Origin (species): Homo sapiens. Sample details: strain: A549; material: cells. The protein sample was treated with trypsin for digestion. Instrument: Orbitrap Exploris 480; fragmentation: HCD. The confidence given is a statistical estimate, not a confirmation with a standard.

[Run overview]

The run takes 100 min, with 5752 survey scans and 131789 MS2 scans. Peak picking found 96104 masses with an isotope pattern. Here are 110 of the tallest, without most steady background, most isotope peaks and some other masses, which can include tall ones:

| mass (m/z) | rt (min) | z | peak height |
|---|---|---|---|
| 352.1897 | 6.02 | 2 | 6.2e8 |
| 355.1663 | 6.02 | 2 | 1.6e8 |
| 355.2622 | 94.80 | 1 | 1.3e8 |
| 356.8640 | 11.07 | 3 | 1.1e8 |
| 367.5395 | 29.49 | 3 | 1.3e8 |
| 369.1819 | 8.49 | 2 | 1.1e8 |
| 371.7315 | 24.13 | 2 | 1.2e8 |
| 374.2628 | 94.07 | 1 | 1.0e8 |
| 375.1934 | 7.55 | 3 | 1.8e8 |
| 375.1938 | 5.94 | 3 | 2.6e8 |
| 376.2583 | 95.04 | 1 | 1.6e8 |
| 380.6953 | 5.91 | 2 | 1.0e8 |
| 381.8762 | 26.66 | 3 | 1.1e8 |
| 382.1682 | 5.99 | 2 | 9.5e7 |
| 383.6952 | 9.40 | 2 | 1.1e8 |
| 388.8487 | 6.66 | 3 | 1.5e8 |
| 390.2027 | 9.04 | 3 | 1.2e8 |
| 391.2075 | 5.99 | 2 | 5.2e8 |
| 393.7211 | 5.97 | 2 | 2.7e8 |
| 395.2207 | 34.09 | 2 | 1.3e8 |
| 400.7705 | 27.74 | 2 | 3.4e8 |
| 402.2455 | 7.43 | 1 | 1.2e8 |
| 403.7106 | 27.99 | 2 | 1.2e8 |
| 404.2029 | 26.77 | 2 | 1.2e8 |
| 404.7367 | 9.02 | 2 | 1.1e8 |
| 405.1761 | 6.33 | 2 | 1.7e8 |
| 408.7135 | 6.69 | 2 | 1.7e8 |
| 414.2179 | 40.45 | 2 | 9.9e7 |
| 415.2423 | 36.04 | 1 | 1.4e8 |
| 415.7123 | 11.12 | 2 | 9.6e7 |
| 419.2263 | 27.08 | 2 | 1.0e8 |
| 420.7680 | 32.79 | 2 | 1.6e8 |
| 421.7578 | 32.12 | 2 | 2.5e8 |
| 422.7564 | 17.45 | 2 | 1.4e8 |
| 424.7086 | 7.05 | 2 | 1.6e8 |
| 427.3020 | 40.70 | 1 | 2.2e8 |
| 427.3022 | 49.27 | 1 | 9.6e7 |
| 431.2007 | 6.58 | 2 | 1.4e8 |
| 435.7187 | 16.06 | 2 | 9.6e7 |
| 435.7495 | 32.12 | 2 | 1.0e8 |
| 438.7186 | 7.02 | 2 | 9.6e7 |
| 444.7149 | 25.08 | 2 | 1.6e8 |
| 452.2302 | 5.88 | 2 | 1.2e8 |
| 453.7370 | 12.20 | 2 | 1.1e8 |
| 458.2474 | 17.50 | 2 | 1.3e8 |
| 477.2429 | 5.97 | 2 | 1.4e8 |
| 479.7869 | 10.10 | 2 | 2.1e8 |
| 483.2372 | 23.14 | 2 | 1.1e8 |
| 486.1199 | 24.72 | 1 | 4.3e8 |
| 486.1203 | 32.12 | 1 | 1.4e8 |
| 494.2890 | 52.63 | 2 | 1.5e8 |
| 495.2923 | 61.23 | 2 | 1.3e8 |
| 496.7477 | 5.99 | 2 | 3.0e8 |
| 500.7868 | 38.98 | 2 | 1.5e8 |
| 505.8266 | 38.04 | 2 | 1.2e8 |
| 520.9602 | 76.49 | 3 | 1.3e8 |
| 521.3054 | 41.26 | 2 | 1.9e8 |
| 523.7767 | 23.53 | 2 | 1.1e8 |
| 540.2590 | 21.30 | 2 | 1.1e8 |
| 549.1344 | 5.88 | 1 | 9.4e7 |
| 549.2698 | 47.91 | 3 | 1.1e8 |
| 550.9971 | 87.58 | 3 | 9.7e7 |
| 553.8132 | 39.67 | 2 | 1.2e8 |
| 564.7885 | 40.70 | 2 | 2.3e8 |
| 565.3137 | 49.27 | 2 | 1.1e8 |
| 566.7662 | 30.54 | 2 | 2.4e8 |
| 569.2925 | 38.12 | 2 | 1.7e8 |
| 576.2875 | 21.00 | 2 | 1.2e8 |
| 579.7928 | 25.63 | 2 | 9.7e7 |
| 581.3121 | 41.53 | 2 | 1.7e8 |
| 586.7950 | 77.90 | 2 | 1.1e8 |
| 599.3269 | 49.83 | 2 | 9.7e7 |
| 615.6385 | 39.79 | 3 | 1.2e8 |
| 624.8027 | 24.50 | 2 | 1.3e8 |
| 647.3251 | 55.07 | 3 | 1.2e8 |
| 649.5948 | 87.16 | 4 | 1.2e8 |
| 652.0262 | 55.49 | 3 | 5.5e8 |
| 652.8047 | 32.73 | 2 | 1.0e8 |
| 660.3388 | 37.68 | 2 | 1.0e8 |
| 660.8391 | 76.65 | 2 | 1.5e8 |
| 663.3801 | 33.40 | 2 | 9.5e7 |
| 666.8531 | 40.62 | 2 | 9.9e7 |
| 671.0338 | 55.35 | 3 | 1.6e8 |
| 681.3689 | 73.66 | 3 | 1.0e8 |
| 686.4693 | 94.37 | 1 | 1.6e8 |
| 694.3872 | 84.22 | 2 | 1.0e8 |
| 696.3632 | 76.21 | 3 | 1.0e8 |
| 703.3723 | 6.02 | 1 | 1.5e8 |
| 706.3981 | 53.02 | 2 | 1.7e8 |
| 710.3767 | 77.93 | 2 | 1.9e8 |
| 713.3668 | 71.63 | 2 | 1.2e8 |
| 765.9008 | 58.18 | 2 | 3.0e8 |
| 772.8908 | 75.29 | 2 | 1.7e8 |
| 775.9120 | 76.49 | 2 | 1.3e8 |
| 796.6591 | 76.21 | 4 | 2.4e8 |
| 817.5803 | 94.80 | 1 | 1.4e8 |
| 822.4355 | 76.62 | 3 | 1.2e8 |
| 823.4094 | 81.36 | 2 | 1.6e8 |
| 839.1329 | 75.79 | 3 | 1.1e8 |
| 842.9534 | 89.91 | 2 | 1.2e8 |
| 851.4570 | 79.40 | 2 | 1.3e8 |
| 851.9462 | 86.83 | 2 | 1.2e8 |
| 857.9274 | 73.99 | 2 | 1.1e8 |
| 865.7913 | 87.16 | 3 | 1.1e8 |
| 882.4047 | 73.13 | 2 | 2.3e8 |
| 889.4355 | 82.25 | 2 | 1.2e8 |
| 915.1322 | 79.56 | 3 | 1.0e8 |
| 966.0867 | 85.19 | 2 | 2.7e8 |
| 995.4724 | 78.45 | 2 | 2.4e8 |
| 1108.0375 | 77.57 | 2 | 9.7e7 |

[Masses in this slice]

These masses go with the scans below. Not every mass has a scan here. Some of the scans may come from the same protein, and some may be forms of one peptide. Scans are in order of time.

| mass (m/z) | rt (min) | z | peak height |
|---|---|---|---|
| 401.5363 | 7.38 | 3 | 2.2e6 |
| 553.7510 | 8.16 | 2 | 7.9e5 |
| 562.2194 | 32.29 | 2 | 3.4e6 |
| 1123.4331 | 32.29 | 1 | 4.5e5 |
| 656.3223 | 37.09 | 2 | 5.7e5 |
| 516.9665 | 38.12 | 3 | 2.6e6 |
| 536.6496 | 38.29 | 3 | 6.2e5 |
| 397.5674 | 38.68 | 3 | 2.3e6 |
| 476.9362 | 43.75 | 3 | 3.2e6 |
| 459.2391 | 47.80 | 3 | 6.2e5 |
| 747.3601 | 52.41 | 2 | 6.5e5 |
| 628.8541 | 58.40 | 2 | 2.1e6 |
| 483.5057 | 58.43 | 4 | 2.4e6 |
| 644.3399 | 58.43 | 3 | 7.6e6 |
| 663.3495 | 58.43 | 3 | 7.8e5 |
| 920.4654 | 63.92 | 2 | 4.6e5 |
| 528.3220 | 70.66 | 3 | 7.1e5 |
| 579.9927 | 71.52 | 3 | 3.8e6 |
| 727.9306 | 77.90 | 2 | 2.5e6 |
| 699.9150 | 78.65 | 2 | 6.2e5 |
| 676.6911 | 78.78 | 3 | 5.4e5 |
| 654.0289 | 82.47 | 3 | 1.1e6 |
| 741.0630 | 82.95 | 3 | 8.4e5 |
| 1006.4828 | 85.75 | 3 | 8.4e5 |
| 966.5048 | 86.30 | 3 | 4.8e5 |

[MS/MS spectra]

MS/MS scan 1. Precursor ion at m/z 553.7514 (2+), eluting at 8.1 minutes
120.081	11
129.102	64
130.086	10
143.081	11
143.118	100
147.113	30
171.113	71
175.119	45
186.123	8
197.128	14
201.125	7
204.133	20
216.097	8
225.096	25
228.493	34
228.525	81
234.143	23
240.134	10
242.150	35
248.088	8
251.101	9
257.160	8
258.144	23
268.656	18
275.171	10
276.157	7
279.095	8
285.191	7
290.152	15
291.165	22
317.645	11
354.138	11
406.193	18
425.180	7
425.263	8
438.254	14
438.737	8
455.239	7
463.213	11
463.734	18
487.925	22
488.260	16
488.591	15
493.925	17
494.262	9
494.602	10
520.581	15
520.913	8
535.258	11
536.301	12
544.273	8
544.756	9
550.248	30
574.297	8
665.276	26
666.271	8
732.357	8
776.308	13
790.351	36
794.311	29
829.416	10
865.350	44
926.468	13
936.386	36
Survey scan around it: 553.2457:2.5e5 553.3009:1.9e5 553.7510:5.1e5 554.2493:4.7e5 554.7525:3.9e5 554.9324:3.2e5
Peak assignments: {"147.11": "y1 +K", "234.14": "y2 +S", "406.19": "y4 +GD", "463.21": "y5 +G", "550.25": "y6 +S", "665.28": "y7 +D", "794.31": "y8 +E", "865.35": "y9 +A", "936.39": "y10 +A", "171.11": "b2 +GL", "242.15": "b3 +A", "129.10": "y1-H2O", "130.09": "y1-NH3", "776.31": "y8-H2O", "143.12": "a2", "544.76": "p-H2O++"}
Suggested sequence: GLAAEDSGGDSK (almost certain)
From: N-alpha-acetyltransferase 10 (NAA10, P41227)

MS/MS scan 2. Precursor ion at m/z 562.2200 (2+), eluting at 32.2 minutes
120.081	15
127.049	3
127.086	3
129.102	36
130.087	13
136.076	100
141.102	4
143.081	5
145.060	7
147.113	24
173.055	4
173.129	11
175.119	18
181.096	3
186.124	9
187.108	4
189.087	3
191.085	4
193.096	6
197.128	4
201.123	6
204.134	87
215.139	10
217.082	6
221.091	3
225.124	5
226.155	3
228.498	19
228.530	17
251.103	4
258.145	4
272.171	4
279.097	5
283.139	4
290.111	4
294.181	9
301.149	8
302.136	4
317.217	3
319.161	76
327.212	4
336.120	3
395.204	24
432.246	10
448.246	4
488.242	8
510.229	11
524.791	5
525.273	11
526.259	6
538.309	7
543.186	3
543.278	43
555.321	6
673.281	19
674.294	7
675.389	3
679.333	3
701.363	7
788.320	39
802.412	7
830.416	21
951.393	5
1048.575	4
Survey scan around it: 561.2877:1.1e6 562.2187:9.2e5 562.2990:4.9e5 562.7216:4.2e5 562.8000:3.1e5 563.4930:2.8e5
Peak assignments: {"175.12": "y1 +R", "395.20": "y3 +GY", "510.23": "y4 +D", "788.32": "y6 +DY", "951.39": "y7 +Y", "173.06": "b2 +DG", "336.12": "b3 +Y", "145.06": "a2", "136.08": "imm. Y"}
Suggested sequence: DGYDYDGYR (almost certain)
From: Serine/arginine-rich splicing factor 1 (SRSF1, Q07955)

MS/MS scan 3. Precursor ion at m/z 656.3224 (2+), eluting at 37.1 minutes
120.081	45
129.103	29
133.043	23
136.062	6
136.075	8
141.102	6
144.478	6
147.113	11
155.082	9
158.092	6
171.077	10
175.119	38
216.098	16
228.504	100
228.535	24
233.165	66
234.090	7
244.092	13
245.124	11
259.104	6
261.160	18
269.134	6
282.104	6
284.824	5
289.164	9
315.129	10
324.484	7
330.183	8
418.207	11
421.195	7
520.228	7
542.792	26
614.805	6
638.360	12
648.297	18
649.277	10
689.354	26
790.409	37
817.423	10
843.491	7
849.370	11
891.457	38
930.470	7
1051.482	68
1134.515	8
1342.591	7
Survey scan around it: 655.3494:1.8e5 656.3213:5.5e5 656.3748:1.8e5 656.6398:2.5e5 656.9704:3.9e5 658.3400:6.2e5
Peak assignments: {"175.12": "y1 +R", "289.16": "y2 +N", "418.21": "y3 +Q[Deamidated]", "689.35": "y6 +SAI", "790.41": "y7 +T", "891.46": "y8 +T", "1051.48": "y9 +C[Carbamidomethyl]", "261.16": "b2 +FI", "421.20": "b3 +C[Carbamidomethyl]", "158.09": "y1-NH3", "233.17": "a2", "216.10": "int(Q[Deamidated]N-CO)", "244.09": "int(Q[Deamidated]N)", "120.08": "imm. F", "133.04": "imm. C(cam)"}
Suggested sequence: FIC[Carbamidomethyl]TTSAIQ[Deamidated]NR (about even); or FIC[Carbamidomethyl]TTSAIQN[Deamidated]R (about even)
The site of the modification is ambiguous.
From: ATP-citrate synthase (ACLY, P53396)

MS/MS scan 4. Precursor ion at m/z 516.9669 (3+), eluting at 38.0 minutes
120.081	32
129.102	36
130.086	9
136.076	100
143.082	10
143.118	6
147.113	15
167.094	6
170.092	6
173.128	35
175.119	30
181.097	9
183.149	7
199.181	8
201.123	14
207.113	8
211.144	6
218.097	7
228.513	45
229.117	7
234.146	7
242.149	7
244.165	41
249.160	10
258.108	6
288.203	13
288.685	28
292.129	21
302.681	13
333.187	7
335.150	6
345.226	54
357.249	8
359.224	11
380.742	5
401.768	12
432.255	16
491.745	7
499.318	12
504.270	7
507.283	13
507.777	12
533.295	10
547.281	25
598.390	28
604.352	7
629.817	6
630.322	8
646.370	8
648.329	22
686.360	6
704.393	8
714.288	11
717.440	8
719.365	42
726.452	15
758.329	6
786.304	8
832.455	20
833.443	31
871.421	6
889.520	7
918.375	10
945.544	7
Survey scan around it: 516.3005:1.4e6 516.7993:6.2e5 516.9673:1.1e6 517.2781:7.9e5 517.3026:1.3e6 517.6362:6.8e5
Peak assignments: {"175.12": "y1 +R", "333.19": "y3 +AS", "432.26": "y4 +V", "547.28": "y5 +D", "648.33": "y6 +T", "719.37": "y7 +A", "832.46": "y8 +I", "945.54": "y9 +L", "604.35": "b6", "302.68": "b6++", "717.44": "b7 +L", "359.22": "b7++", "630.32": "y6-H2O", "167.09": "a2"}
Suggested sequence: HGKAPILIATDVASR (almost certain)
From: Probable ATP-dependent RNA helicase DDX5 (DDX5, P17844)

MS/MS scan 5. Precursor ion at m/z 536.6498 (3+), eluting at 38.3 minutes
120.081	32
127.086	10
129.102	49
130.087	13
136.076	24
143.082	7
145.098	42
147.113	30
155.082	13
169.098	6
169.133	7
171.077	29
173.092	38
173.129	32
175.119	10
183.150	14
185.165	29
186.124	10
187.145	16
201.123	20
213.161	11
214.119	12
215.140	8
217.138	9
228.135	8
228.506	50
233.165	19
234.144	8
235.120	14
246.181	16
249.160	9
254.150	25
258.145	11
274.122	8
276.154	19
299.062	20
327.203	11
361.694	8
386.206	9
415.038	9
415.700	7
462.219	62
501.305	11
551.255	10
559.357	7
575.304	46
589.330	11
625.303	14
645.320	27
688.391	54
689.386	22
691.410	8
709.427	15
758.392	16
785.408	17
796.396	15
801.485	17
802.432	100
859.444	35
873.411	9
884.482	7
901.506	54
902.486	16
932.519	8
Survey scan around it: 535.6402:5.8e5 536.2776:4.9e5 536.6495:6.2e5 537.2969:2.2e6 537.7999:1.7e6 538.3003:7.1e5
Peak assignments: {"147.11": "y1 +K", "234.14": "y2 +S", "501.31": "y5 +PAV", "689.39": "y7 +TS", "709.43": "b6", "129.10": "y1-H2O", "130.09": "y1-NH3", "691.41": "b6-H2O", "201.12": "a2"}
Suggested sequence: EVVK[Carbamidomethyl]PVPITSPAVSK (less likely); or [Carbamidomethyl]-EVVKPVPITSPAVSK (less likely)
The site of the modification is ambiguous.
From: PDZ and LIM domain protein 5 (PDLIM5, Q96HC4), if the peptide is right

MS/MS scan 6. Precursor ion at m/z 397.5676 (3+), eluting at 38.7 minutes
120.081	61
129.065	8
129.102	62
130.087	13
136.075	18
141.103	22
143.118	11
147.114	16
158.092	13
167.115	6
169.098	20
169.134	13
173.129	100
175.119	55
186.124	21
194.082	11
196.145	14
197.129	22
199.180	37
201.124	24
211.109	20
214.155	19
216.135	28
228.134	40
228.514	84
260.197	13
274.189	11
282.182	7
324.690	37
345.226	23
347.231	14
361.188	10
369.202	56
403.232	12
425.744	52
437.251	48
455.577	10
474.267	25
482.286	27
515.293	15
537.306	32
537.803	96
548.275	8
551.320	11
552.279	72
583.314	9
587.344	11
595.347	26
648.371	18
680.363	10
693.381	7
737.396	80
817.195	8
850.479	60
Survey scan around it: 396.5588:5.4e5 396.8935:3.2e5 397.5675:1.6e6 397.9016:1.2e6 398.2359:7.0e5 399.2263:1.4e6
Peak assignments: {"175.12": "y1 +R", "274.19": "y2 +V", "437.25": "y3 +Y", "552.28": "y4 +D", "737.40": "y5 +K[Carbamidomethyl]", "369.20": "y5++", "850.48": "y6 +L", "425.74": "y6++", "482.29": "y7++ +I", "228.13": "b2 +VQ", "158.09": "y1-NH3", "537.31": "y8-H2O++", "537.80": "y8-NH3++", "211.11": "b2-NH3", "136.08": "imm. Y"}
Suggested sequence: VQILK[Carbamidomethyl]DYVR (more likely than not)
From: ATP-citrate synthase (ACLY, P53396), if the peptide is right

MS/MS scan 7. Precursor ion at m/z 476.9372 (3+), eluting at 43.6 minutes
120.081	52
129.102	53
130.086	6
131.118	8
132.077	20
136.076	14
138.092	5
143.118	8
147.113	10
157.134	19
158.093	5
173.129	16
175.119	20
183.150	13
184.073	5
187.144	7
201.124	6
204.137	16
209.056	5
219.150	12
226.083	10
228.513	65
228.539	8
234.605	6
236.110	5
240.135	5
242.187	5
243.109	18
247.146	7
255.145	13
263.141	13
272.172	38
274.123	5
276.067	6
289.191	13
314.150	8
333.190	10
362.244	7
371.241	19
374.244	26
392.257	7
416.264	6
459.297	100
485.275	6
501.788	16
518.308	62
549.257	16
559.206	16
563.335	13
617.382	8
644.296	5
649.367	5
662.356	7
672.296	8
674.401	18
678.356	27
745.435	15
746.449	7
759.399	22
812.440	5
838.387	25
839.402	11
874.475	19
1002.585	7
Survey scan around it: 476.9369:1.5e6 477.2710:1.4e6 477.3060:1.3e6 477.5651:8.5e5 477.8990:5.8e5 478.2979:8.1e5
Peak assignments: {"175.12": "y1 +R", "272.17": "y2 +P", "371.24": "y3 +V", "518.31": "y4 +F", "617.38": "y5 +V", "674.40": "y6 +G", "745.44": "y7 +A", "874.48": "y8 +E", "1002.59": "y9 +K", "501.79": "y9++", "243.11": "b2 +NQ", "314.15": "b3 +A", "158.09": "y1-NH3", "255.15": "y2-NH3", "649.37": "y12-NH3++", "226.08": "b2-NH3", "120.08": "imm. F"}
Suggested sequence: NQALKEAGVFVPR (almost certain)
From: ATP-citrate synthase (ACLY, P53396)

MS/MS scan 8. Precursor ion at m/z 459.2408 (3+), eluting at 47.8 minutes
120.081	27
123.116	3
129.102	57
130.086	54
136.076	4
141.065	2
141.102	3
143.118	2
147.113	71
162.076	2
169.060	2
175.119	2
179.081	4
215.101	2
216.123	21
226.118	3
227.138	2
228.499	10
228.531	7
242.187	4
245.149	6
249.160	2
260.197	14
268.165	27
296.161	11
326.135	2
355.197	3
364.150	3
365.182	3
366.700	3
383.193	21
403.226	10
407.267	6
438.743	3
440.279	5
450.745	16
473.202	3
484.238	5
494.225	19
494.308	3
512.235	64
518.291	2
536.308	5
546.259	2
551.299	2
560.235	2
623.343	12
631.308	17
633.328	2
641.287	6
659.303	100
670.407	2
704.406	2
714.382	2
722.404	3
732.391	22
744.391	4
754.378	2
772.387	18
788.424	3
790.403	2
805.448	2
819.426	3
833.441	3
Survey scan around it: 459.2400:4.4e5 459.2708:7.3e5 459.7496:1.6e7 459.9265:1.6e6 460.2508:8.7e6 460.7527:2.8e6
Peak assignments: no ion series assigned
Suggested sequence: not identified

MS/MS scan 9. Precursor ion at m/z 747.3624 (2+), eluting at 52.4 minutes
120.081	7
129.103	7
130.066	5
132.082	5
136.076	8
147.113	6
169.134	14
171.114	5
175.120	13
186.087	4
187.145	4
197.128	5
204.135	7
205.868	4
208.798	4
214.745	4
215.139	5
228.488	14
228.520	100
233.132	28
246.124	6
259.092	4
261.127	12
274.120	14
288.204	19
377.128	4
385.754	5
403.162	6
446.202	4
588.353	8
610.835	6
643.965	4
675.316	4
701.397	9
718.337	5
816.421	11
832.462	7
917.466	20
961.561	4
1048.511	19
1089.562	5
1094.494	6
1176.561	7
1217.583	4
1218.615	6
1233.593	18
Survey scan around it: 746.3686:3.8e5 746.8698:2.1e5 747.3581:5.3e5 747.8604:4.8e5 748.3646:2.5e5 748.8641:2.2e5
Peak assignments: {"175.12": "y1 +R", "288.20": "y2 +L", "701.40": "y6", "816.42": "y7 +D", "917.47": "y8 +T", "1048.51": "y9 +M", "1176.56": "y10 +Q", "1233.59": "y11 +G", "261.13": "b2 +M[Oxidation]L", "446.20": "b4 +GQ", "197.13": "b2-CH4SO", "233.13": "a2"}
Suggested sequence: M[Oxidation]LGQMTDQVADLR (almost certain)
From: Vinculin (VCL, P18206)

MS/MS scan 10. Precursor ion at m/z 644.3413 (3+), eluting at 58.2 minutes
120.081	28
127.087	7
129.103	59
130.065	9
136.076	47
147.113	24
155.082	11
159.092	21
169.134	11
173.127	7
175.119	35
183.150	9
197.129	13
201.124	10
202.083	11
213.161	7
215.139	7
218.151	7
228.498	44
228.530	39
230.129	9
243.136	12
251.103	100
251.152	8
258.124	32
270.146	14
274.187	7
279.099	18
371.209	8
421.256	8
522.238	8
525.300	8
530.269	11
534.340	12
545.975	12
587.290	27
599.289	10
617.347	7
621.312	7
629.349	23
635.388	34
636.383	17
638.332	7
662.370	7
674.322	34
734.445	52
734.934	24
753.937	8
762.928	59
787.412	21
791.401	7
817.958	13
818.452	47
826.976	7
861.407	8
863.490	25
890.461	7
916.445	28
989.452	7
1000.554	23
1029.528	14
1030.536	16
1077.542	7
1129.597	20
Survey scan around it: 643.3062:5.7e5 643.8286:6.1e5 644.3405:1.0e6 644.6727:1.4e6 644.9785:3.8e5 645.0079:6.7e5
Peak assignments: {"175.12": "y1 +R", "274.19": "y2 +V", "421.26": "y3 +F", "534.34": "y4 +I", "635.39": "y5 +T", "734.45": "y6 +V", "863.49": "y7 +E", "1000.55": "y8 +H", "1129.60": "y9 +E", "629.35": "y10++ +K", "762.93": "y13++ +GPL", "826.98": "y14++ +Q", "279.10": "b2 +DY", "674.32": "b6", "599.29": "b10++", "753.94": "y13-H2O++", "817.96": "y14-H2O++", "818.45": "y14-NH3++", "251.10": "a2", "638.33": "p-H2O+++", "127.09": "int(GP-CO)", "155.08": "int(GP)", "173.13": "int(VT-CO)", "197.13": "int(TI-H2O)", "201.12": "int(VT)", "215.14": "int(TI)", "120.08": "imm. F", "136.08": "imm. Y"}
Suggested sequence: DYQGPLKEHEVTIFVR (almost certain)
From: ATP-citrate synthase (ACLY, P53396)
Looks chimeric with: WAIELSGPGGGSR, charge 2, m/z 643.83; its peaks: b2 258.12, b3 371.21, y6 530.27, y7 587.29, y10 916.45, y11 1029.53

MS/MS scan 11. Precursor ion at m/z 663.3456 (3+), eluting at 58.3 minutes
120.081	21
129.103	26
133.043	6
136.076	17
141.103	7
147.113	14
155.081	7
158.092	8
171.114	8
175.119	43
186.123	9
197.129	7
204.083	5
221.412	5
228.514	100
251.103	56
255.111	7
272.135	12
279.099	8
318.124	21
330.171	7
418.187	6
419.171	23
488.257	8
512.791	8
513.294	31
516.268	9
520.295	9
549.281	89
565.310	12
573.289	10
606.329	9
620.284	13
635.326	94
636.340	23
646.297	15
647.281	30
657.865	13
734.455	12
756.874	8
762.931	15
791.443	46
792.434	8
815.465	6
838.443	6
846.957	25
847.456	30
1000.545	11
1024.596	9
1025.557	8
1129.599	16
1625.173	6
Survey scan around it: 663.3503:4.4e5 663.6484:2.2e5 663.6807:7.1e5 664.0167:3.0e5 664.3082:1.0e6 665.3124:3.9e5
Against scan 10, the neutral mass is about 57.01 Da heavier. Shared peaks include that scan's b2, y1, y6, y8 and y9. Moved by the same mass, divided by the ion's charge: scan 10's y10++ to 657.87, y13++ to 791.44.
Peak assignments: {"175.12": "y1 +R", "734.46": "y6", "1000.55": "y8 +HE", "1129.60": "y9 +E", "565.31": "y9++", "657.87": "y10++ +K[Carbamidomethyl]", "762.93": "y12++ +PL", "791.44": "y13++ +G", "279.10": "b2 +DY", "158.09": "y1-NH3", "846.96": "y14-NH3++", "251.10": "a2", "120.08": "imm. F", "136.08": "imm. Y", "847.46": "y14-NH3++ M+1"}
Suggested sequence: DYQGPLK[Carbamidomethyl]EHEVTIFVR (highly likely)
From: ATP-citrate synthase (ACLY, P53396)

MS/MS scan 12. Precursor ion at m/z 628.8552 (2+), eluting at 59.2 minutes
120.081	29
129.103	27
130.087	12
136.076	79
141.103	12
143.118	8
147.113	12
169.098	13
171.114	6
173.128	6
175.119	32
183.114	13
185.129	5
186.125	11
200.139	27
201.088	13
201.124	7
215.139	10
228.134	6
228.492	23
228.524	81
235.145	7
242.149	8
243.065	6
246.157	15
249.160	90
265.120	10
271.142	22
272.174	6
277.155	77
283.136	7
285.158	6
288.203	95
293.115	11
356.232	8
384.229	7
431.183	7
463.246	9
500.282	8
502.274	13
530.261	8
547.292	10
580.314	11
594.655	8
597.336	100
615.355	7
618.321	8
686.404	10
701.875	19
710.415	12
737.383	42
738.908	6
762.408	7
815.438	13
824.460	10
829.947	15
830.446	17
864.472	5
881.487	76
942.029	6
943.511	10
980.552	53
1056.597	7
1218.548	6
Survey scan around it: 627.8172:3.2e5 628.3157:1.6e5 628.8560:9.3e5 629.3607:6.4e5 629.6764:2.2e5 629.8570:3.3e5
Peak assignments: {"175.12": "y1 +R", "288.20": "y2 +I", "500.28": "y4 +PD", "597.34": "y5 +P", "710.42": "y6 +L", "824.46": "y7 +N", "881.49": "y8 +G", "980.55": "y9 +V", "277.16": "b2 +IY", "547.29": "b5 +VGN", "580.31": "y5-NH3", "530.26": "b5-NH3", "249.16": "a2", "200.14": "int(NL-CO)", "228.13": "int(NL)", "271.14": "int(VGN)", "285.16": "int(GNL)", "136.08": "imm. Y"}
Suggested sequence: IYVGNLPPDIR (almost certain)
From: Serine/arginine-rich splicing factor 1 (SRSF1, Q07955)

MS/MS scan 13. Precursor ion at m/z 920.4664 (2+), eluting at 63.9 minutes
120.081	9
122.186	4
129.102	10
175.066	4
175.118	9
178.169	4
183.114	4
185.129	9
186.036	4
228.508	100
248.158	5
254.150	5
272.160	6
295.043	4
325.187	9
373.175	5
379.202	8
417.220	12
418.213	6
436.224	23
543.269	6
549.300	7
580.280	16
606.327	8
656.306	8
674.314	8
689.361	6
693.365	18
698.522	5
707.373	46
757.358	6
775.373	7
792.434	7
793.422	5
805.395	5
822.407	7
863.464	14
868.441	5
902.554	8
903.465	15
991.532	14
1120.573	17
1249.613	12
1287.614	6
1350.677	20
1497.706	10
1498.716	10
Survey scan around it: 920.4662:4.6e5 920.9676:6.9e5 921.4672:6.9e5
Peak assignments: {"175.12": "y1 +R", "417.22": "y3 +NQ", "580.28": "y4 +Y", "693.37": "y5 +L", "792.43": "y6 +V", "863.46": "y7 +A", "991.53": "y8 +Q", "1120.57": "y9 +E", "1249.61": "y10 +E", "1350.68": "y11 +T", "1497.71": "y12 +F", "185.13": "b2 +LA", "272.16": "b3 +S", "254.15": "b3-H2O", "325.19": "b4-H2O", "120.08": "imm. F", "1498.72": "y12 M+1"}
Suggested sequence: LASAFTEEQAVLYNQR (almost certain)
From: Signal recognition particle subunit SRP68 (SRP68, Q9UHB9)

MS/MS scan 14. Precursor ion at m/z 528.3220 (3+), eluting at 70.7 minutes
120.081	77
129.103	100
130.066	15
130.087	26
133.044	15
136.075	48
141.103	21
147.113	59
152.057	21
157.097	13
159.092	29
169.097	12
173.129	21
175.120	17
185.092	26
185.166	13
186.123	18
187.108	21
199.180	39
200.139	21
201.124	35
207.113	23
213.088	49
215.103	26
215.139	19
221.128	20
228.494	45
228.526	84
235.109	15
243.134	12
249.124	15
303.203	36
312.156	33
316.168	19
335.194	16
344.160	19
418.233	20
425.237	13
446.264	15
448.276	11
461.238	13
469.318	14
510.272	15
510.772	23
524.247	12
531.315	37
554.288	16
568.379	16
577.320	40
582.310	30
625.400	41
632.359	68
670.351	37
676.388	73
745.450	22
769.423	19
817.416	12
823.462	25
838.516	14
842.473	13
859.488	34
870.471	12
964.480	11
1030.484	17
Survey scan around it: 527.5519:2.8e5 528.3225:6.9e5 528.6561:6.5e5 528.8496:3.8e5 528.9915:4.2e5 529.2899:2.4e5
Peak assignments: {"147.11": "y1 +K", "303.20": "y3 +GV", "418.23": "y4 +D", "531.32": "y5 +L", "632.36": "y6 +T", "745.45": "y7 +L", "859.49": "y8 +N", "186.12": "b2 +GK", "469.32": "b5 +LGL", "568.38": "b6 +V", "625.40": "b7 +G", "838.52": "b9 +VN", "129.10": "y1-H2O", "130.09": "y1-NH3", "842.47": "y8-NH3", "169.10": "b2-NH3", "141.10": "b3-H2O++"}
Suggested sequence: GKLGLVGVNLTLDGVK (almost certain)
From: ATP-citrate synthase (ACLY, P53396)

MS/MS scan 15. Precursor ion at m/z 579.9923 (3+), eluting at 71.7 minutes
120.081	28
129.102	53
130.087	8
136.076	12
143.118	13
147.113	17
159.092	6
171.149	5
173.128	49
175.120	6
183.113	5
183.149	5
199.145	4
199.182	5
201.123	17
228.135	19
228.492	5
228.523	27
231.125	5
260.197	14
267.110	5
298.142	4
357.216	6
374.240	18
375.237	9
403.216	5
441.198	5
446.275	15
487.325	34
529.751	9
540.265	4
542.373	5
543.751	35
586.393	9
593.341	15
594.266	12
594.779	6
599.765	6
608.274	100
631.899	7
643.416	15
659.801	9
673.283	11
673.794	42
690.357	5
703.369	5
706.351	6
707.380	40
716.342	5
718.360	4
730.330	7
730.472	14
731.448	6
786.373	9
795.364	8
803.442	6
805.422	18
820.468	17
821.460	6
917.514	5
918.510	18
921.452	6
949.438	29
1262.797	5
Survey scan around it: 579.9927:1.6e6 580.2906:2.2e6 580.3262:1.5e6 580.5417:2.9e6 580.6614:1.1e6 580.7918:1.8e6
Peak assignments: {"175.12": "y1 +R", "375.24": "y3 +SL", "446.28": "y4 +A", "593.34": "y5 +F", "707.38": "y6 +N", "820.47": "y7 +I", "706.35": "b6", "805.42": "b7 +V", "403.22": "b7++", "918.51": "b8 +L", "690.36": "y6-NH3", "803.44": "y7-NH3", "441.20": "int(PEVD)", "540.27": "int(PEVDV)", "120.08": "imm. F"}
Suggested sequence: KHPEVDVLINFASLR (almost certain)
From: ATP-citrate synthase (ACLY, P53396)
Looks chimeric with: TREGNDLYHEMIESGVINLK, charge 4, m/z 580.29; its peaks: y1 147.11, y2 260.20, y3 374.24, y4 487.33, y5 586.39, y6 643.42, b7 786.37, b8 949.44

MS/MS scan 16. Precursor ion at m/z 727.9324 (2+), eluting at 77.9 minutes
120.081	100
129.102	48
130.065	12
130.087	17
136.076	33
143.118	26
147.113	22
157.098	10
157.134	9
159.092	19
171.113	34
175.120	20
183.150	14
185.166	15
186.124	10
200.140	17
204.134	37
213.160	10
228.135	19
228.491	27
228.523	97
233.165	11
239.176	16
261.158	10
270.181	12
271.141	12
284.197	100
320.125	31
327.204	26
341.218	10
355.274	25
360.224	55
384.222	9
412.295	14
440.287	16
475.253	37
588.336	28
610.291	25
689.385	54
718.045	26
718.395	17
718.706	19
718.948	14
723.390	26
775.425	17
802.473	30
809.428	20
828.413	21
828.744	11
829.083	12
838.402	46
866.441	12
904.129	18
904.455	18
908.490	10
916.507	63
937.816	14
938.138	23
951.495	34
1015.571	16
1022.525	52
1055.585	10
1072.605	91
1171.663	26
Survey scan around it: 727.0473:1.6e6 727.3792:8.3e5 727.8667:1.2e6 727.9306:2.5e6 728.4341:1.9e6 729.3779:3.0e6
Peak assignments: {"204.13": "y1 +K[Carbamidomethyl]", "360.22": "y3 +GV", "475.25": "y4 +D", "588.34": "y5 +L", "689.39": "y6 +T", "802.47": "y7 +L", "916.51": "y8 +N", "1015.57": "y9 +V", "1072.61": "y10 +G", "1171.66": "y11 +V", "171.11": "b2 +LG", "284.20": "b3 +L", "440.29": "b5 +VG", "186.12": "y1-H2O", "1055.59": "y10-NH3", "143.12": "a2", "412.30": "a5", "270.18": "int(GLV)", "271.14": "int(GVN)", "327.20": "int(VNL)", "384.22": "int(GVNL)"}
Suggested sequence: LGLVGVNLTLDGVK[Carbamidomethyl] (less likely); or LGLVGVNLTLD[Carbamidomethyl]GVK (less likely)
The site of the modification is ambiguous.
From: ATP-citrate synthase (ACLY, P53396), if the peptide is right

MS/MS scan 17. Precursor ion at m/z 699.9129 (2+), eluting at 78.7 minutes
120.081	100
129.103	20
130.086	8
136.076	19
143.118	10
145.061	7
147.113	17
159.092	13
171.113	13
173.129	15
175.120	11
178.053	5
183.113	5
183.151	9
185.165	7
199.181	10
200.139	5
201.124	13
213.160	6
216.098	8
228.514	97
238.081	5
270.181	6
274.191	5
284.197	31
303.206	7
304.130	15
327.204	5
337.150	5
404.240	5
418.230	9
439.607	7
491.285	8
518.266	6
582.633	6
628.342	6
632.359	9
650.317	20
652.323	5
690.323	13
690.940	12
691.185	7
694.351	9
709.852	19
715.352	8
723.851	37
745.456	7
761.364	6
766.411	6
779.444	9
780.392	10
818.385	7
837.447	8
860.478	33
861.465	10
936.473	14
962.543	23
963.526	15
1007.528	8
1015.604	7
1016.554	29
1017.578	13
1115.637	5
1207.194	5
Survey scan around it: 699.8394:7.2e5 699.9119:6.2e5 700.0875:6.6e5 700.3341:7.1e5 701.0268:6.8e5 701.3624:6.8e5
Against scan 14, this peptide measures about 184.13 Da lighter. Shared peaks include scan 14's y1, y3, y4, y6 and y7.
Peak assignments: {"147.11": "y1 +K", "303.21": "y3 +GV", "418.23": "y4 +D", "632.36": "y6 +TL", "745.46": "y7 +L", "860.48": "y8 +N[Deamidated]", "1016.55": "y10 +GV", "1115.64": "y11 +V", "171.11": "b2 +LG", "284.20": "b3 +L", "129.10": "y1-H2O", "130.09": "y1-NH3", "143.12": "a2", "270.18": "int(GLV)", "327.20": "int(GLVG)"}
Suggested sequence: LGLVGVN[Deamidated]LTLDGVK (almost certain)
From: ATP-citrate synthase (ACLY, P53396)

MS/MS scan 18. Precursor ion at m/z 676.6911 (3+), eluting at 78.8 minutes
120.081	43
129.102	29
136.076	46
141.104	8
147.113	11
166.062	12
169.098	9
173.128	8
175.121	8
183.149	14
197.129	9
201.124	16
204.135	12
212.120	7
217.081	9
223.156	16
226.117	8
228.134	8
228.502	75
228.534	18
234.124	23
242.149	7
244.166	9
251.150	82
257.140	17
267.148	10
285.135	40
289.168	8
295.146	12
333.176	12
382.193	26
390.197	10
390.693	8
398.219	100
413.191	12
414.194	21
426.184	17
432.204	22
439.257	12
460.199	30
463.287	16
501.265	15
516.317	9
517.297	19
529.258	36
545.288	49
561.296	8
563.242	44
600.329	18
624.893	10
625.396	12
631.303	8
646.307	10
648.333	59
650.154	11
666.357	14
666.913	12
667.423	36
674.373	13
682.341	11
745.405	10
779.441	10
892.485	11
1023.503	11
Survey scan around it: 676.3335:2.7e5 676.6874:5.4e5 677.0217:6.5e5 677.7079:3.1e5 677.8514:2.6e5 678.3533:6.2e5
Peak assignments: {"147.11": "y1 +K", "333.18": "y2 +E[Carbamidomethyl]", "561.30": "y4 +EV", "674.37": "y5 +L", "745.41": "y6 +A", "1023.50": "y8 +DY", "413.19": "b3 +QHF", "682.34": "b6 +PAT", "390.20": "b7++ +P", "892.49": "b8 +L", "129.10": "y1-H2O", "120.08": "imm. F", "136.08": "imm. Y"}
Suggested sequence: QHFPATPLLDYALEVE[Carbamidomethyl]K (about even); or QHFPATPLLDYALEVEK[Carbamidomethyl] (less likely)
The site of the modification is ambiguous.
From: ATP-citrate synthase (ACLY, P53396), if the peptide is right

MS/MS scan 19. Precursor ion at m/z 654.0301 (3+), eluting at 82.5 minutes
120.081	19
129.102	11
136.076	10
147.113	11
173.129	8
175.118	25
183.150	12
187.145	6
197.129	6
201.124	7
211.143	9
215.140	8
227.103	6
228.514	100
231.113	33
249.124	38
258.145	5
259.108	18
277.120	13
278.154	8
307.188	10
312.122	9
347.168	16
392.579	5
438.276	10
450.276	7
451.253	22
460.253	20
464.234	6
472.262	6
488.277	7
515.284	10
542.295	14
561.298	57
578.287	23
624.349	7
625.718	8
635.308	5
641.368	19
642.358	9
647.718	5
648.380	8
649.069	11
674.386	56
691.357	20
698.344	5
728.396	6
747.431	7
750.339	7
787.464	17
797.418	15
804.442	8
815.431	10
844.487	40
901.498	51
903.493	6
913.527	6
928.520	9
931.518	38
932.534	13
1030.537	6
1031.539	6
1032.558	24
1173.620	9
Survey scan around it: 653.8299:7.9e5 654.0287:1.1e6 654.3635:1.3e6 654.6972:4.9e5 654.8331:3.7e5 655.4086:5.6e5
Peak assignments: {"175.12": "y1 +R", "347.17": "y3 +GD", "460.25": "y4 +I", "561.30": "y5 +T", "674.39": "y6 +L", "787.46": "y7 +L", "844.49": "y8 +G", "931.52": "y9 +S", "1032.56": "y10 +T", "542.30": "b5", "641.37": "b6 +V", "728.40": "b7 +S", "815.43": "b8 +S", "928.52": "b9 +L", "515.28": "b10++ +T", "1173.62": "b12 +SG", "913.53": "y9-H2O", "797.42": "b8-H2O", "258.15": "int(SGL)"}
Suggested sequence: AGK[Carbamidomethyl]DLVSSLTSGLLTIGDR (about even); or AGKD[Carbamidomethyl]LVSSLTSGLLTIGDR (less likely); or [Carbamidomethyl]-AGKDLVSSLTSGLLTIGDR (less likely)
The site of the modification is ambiguous.
From: ATP-citrate synthase (ACLY, P53396), if the peptide is right

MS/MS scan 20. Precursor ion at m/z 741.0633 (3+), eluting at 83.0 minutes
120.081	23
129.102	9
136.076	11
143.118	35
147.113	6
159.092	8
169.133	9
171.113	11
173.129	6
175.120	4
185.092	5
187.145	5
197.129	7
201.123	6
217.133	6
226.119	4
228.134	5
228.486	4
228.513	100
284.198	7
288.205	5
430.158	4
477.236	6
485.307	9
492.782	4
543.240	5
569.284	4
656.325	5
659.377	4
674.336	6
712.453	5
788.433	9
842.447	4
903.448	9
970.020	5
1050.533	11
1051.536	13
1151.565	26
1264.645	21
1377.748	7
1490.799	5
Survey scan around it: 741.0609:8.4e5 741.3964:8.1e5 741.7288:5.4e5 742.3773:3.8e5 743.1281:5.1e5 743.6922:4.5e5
Peak assignments: {"147.11": "y1 +K", "659.38": "y5", "788.43": "y6 +E", "903.45": "y7 +D", "1050.53": "y8 +F", "1151.57": "y9 +T", "1264.65": "y10 +L", "1377.75": "y11 +L", "1490.80": "y12 +L", "171.11": "b2 +GI", "284.20": "b3 +L", "129.10": "y1-H2O", "143.12": "a2", "477.24": "int(LTFD)", "120.08": "imm. F", "1051.54": "y8 M+1"}
Suggested sequence: GILSGTSDLLLTFDEAE[Carbamidomethyl]VRK (about even); or GILSGTSDLLLTFDE[Carbamidomethyl]AEVRK (less likely)
The site of the modification is ambiguous.
From: Vinculin (VCL, P18206), if the peptide is right

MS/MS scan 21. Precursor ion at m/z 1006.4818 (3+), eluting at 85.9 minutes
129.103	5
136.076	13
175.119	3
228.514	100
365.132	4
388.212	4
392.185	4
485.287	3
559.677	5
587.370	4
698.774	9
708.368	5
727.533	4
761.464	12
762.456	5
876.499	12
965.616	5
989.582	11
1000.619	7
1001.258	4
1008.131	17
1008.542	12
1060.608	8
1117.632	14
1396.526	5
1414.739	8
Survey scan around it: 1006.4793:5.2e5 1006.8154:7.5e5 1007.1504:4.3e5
Peak assignments: {"175.12": "y1 +R", "761.46": "y7", "876.50": "y8 +N[Deamidated]", "989.58": "y9 +L", "1060.61": "y10 +A", "1117.63": "y11 +G", "1396.53": "b12", "698.77": "b12++", "136.08": "imm. Y"}
Suggested sequence: NC[Carbamidomethyl]GSFTREEADEYIDIGALN[Deamidated]GIFVLGR (highly likely)
From: ATP-citrate synthase (ACLY, P53396)

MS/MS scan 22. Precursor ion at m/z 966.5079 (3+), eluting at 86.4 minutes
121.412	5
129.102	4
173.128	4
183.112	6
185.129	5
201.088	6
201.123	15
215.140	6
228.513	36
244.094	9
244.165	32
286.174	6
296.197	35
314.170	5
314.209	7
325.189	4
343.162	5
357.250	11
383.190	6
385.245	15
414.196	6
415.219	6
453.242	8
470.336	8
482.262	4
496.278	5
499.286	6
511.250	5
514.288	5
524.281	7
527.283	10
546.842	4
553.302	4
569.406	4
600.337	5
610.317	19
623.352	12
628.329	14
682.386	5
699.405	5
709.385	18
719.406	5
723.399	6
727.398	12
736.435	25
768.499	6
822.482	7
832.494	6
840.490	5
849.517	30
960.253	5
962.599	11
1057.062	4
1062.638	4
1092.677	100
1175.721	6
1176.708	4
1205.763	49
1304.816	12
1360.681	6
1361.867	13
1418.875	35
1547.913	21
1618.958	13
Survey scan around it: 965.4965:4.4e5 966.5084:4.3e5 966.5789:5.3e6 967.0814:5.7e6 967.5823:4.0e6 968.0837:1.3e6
Peak assignments: {"840.49": "y7", "185.13": "b2 +AI", "682.39": "b6", "129.10": "y1-H2O"}
Suggested sequence: AINLNRPILYSEQEESTVHVGRMLK (less likely); or DQLSVLEN[Deamidated]GVDIVVGTPGRLDDLVSTGK (less likely)
Different peptides fit this precursor.

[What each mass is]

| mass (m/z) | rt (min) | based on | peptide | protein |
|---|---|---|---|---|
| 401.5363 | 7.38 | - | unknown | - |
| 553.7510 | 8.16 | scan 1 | GLAAEDSGGDSK | NAA10 |
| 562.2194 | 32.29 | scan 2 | DGYDYDGYR | SRSF1 |
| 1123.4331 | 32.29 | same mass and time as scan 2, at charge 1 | DGYDYDGYR | SRSF1 |
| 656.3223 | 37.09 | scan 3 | FIC[Carbamidomethyl]TTSAIQ[Deamidated]NR (site uncertain) | ACLY |
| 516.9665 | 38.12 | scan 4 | HGKAPILIATDVASR | DDX5 |
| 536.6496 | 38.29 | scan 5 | EVVK[Carbamidomethyl]PVPITSPAVSK (only a guess) | PDLIM5, if the peptide is right |
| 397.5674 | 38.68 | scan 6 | VQILK[Carbamidomethyl]DYVR (uncertain) | ACLY, if the peptide is right |
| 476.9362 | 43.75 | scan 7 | NQALKEAGVFVPR | ACLY |
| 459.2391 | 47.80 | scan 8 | unknown | - |
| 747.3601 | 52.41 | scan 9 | M[Oxidation]LGQMTDQVADLR | VCL |
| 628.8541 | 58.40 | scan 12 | IYVGNLPPDIR | SRSF1 |
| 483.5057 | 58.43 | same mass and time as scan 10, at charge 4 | DYQGPLKEHEVTIFVR | ACLY |
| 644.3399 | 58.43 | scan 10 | DYQGPLKEHEVTIFVR | ACLY |
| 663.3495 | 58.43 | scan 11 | DYQGPLK[Carbamidomethyl]EHEVTIFVR | ACLY |
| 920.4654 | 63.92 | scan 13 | LASAFTEEQAVLYNQR | SRP68 |
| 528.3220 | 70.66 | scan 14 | GKLGLVGVNLTLDGVK | ACLY |
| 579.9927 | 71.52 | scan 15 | KHPEVDVLINFASLR | ACLY |
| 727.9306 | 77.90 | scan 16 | LGLVGVNLTLDGVK[Carbamidomethyl] (only a guess) | ACLY, if the peptide is right |
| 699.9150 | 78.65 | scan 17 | LGLVGVN[Deamidated]LTLDGVK | ACLY |
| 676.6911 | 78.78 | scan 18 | QHFPATPLLDYALEVE[Carbamidomethyl]K (uncertain) | ACLY, if the peptide is right |
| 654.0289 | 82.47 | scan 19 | AGK[Carbamidomethyl]DLVSSLTSGLLTIGDR (only a guess) | ACLY, if the peptide is right |
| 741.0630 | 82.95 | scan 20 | GILSGTSDLLLTFDEAE[Carbamidomethyl]VRK (uncertain) | VCL, if the peptide is right |
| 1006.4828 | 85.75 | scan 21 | NC[Carbamidomethyl]GSFTREEADEYIDIGALN[Deamidated]GIFVLGR | ACLY |
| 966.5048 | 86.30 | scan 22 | AINLNRPILYSEQEESTVHVGRMLK (only a guess) | - |

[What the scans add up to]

- Scans 2 and 12: 2 peptides of Serine/arginine-rich splicing factor 1 (SRSF1, Q07955). These scans cover residues 18-28 and 75-83 of its 248 residues.
- Scans 3, 7, 10, 11, 14, 15, 17 and 21: 7 peptides of ATP-citrate synthase (ACLY, P53396). These scans cover residues 18-28, 67-82, 363-378, 562-576, 776-788 and 1039-1065 of its 1101 residues. Scans 6, 16, 18 and 19 may belong here too.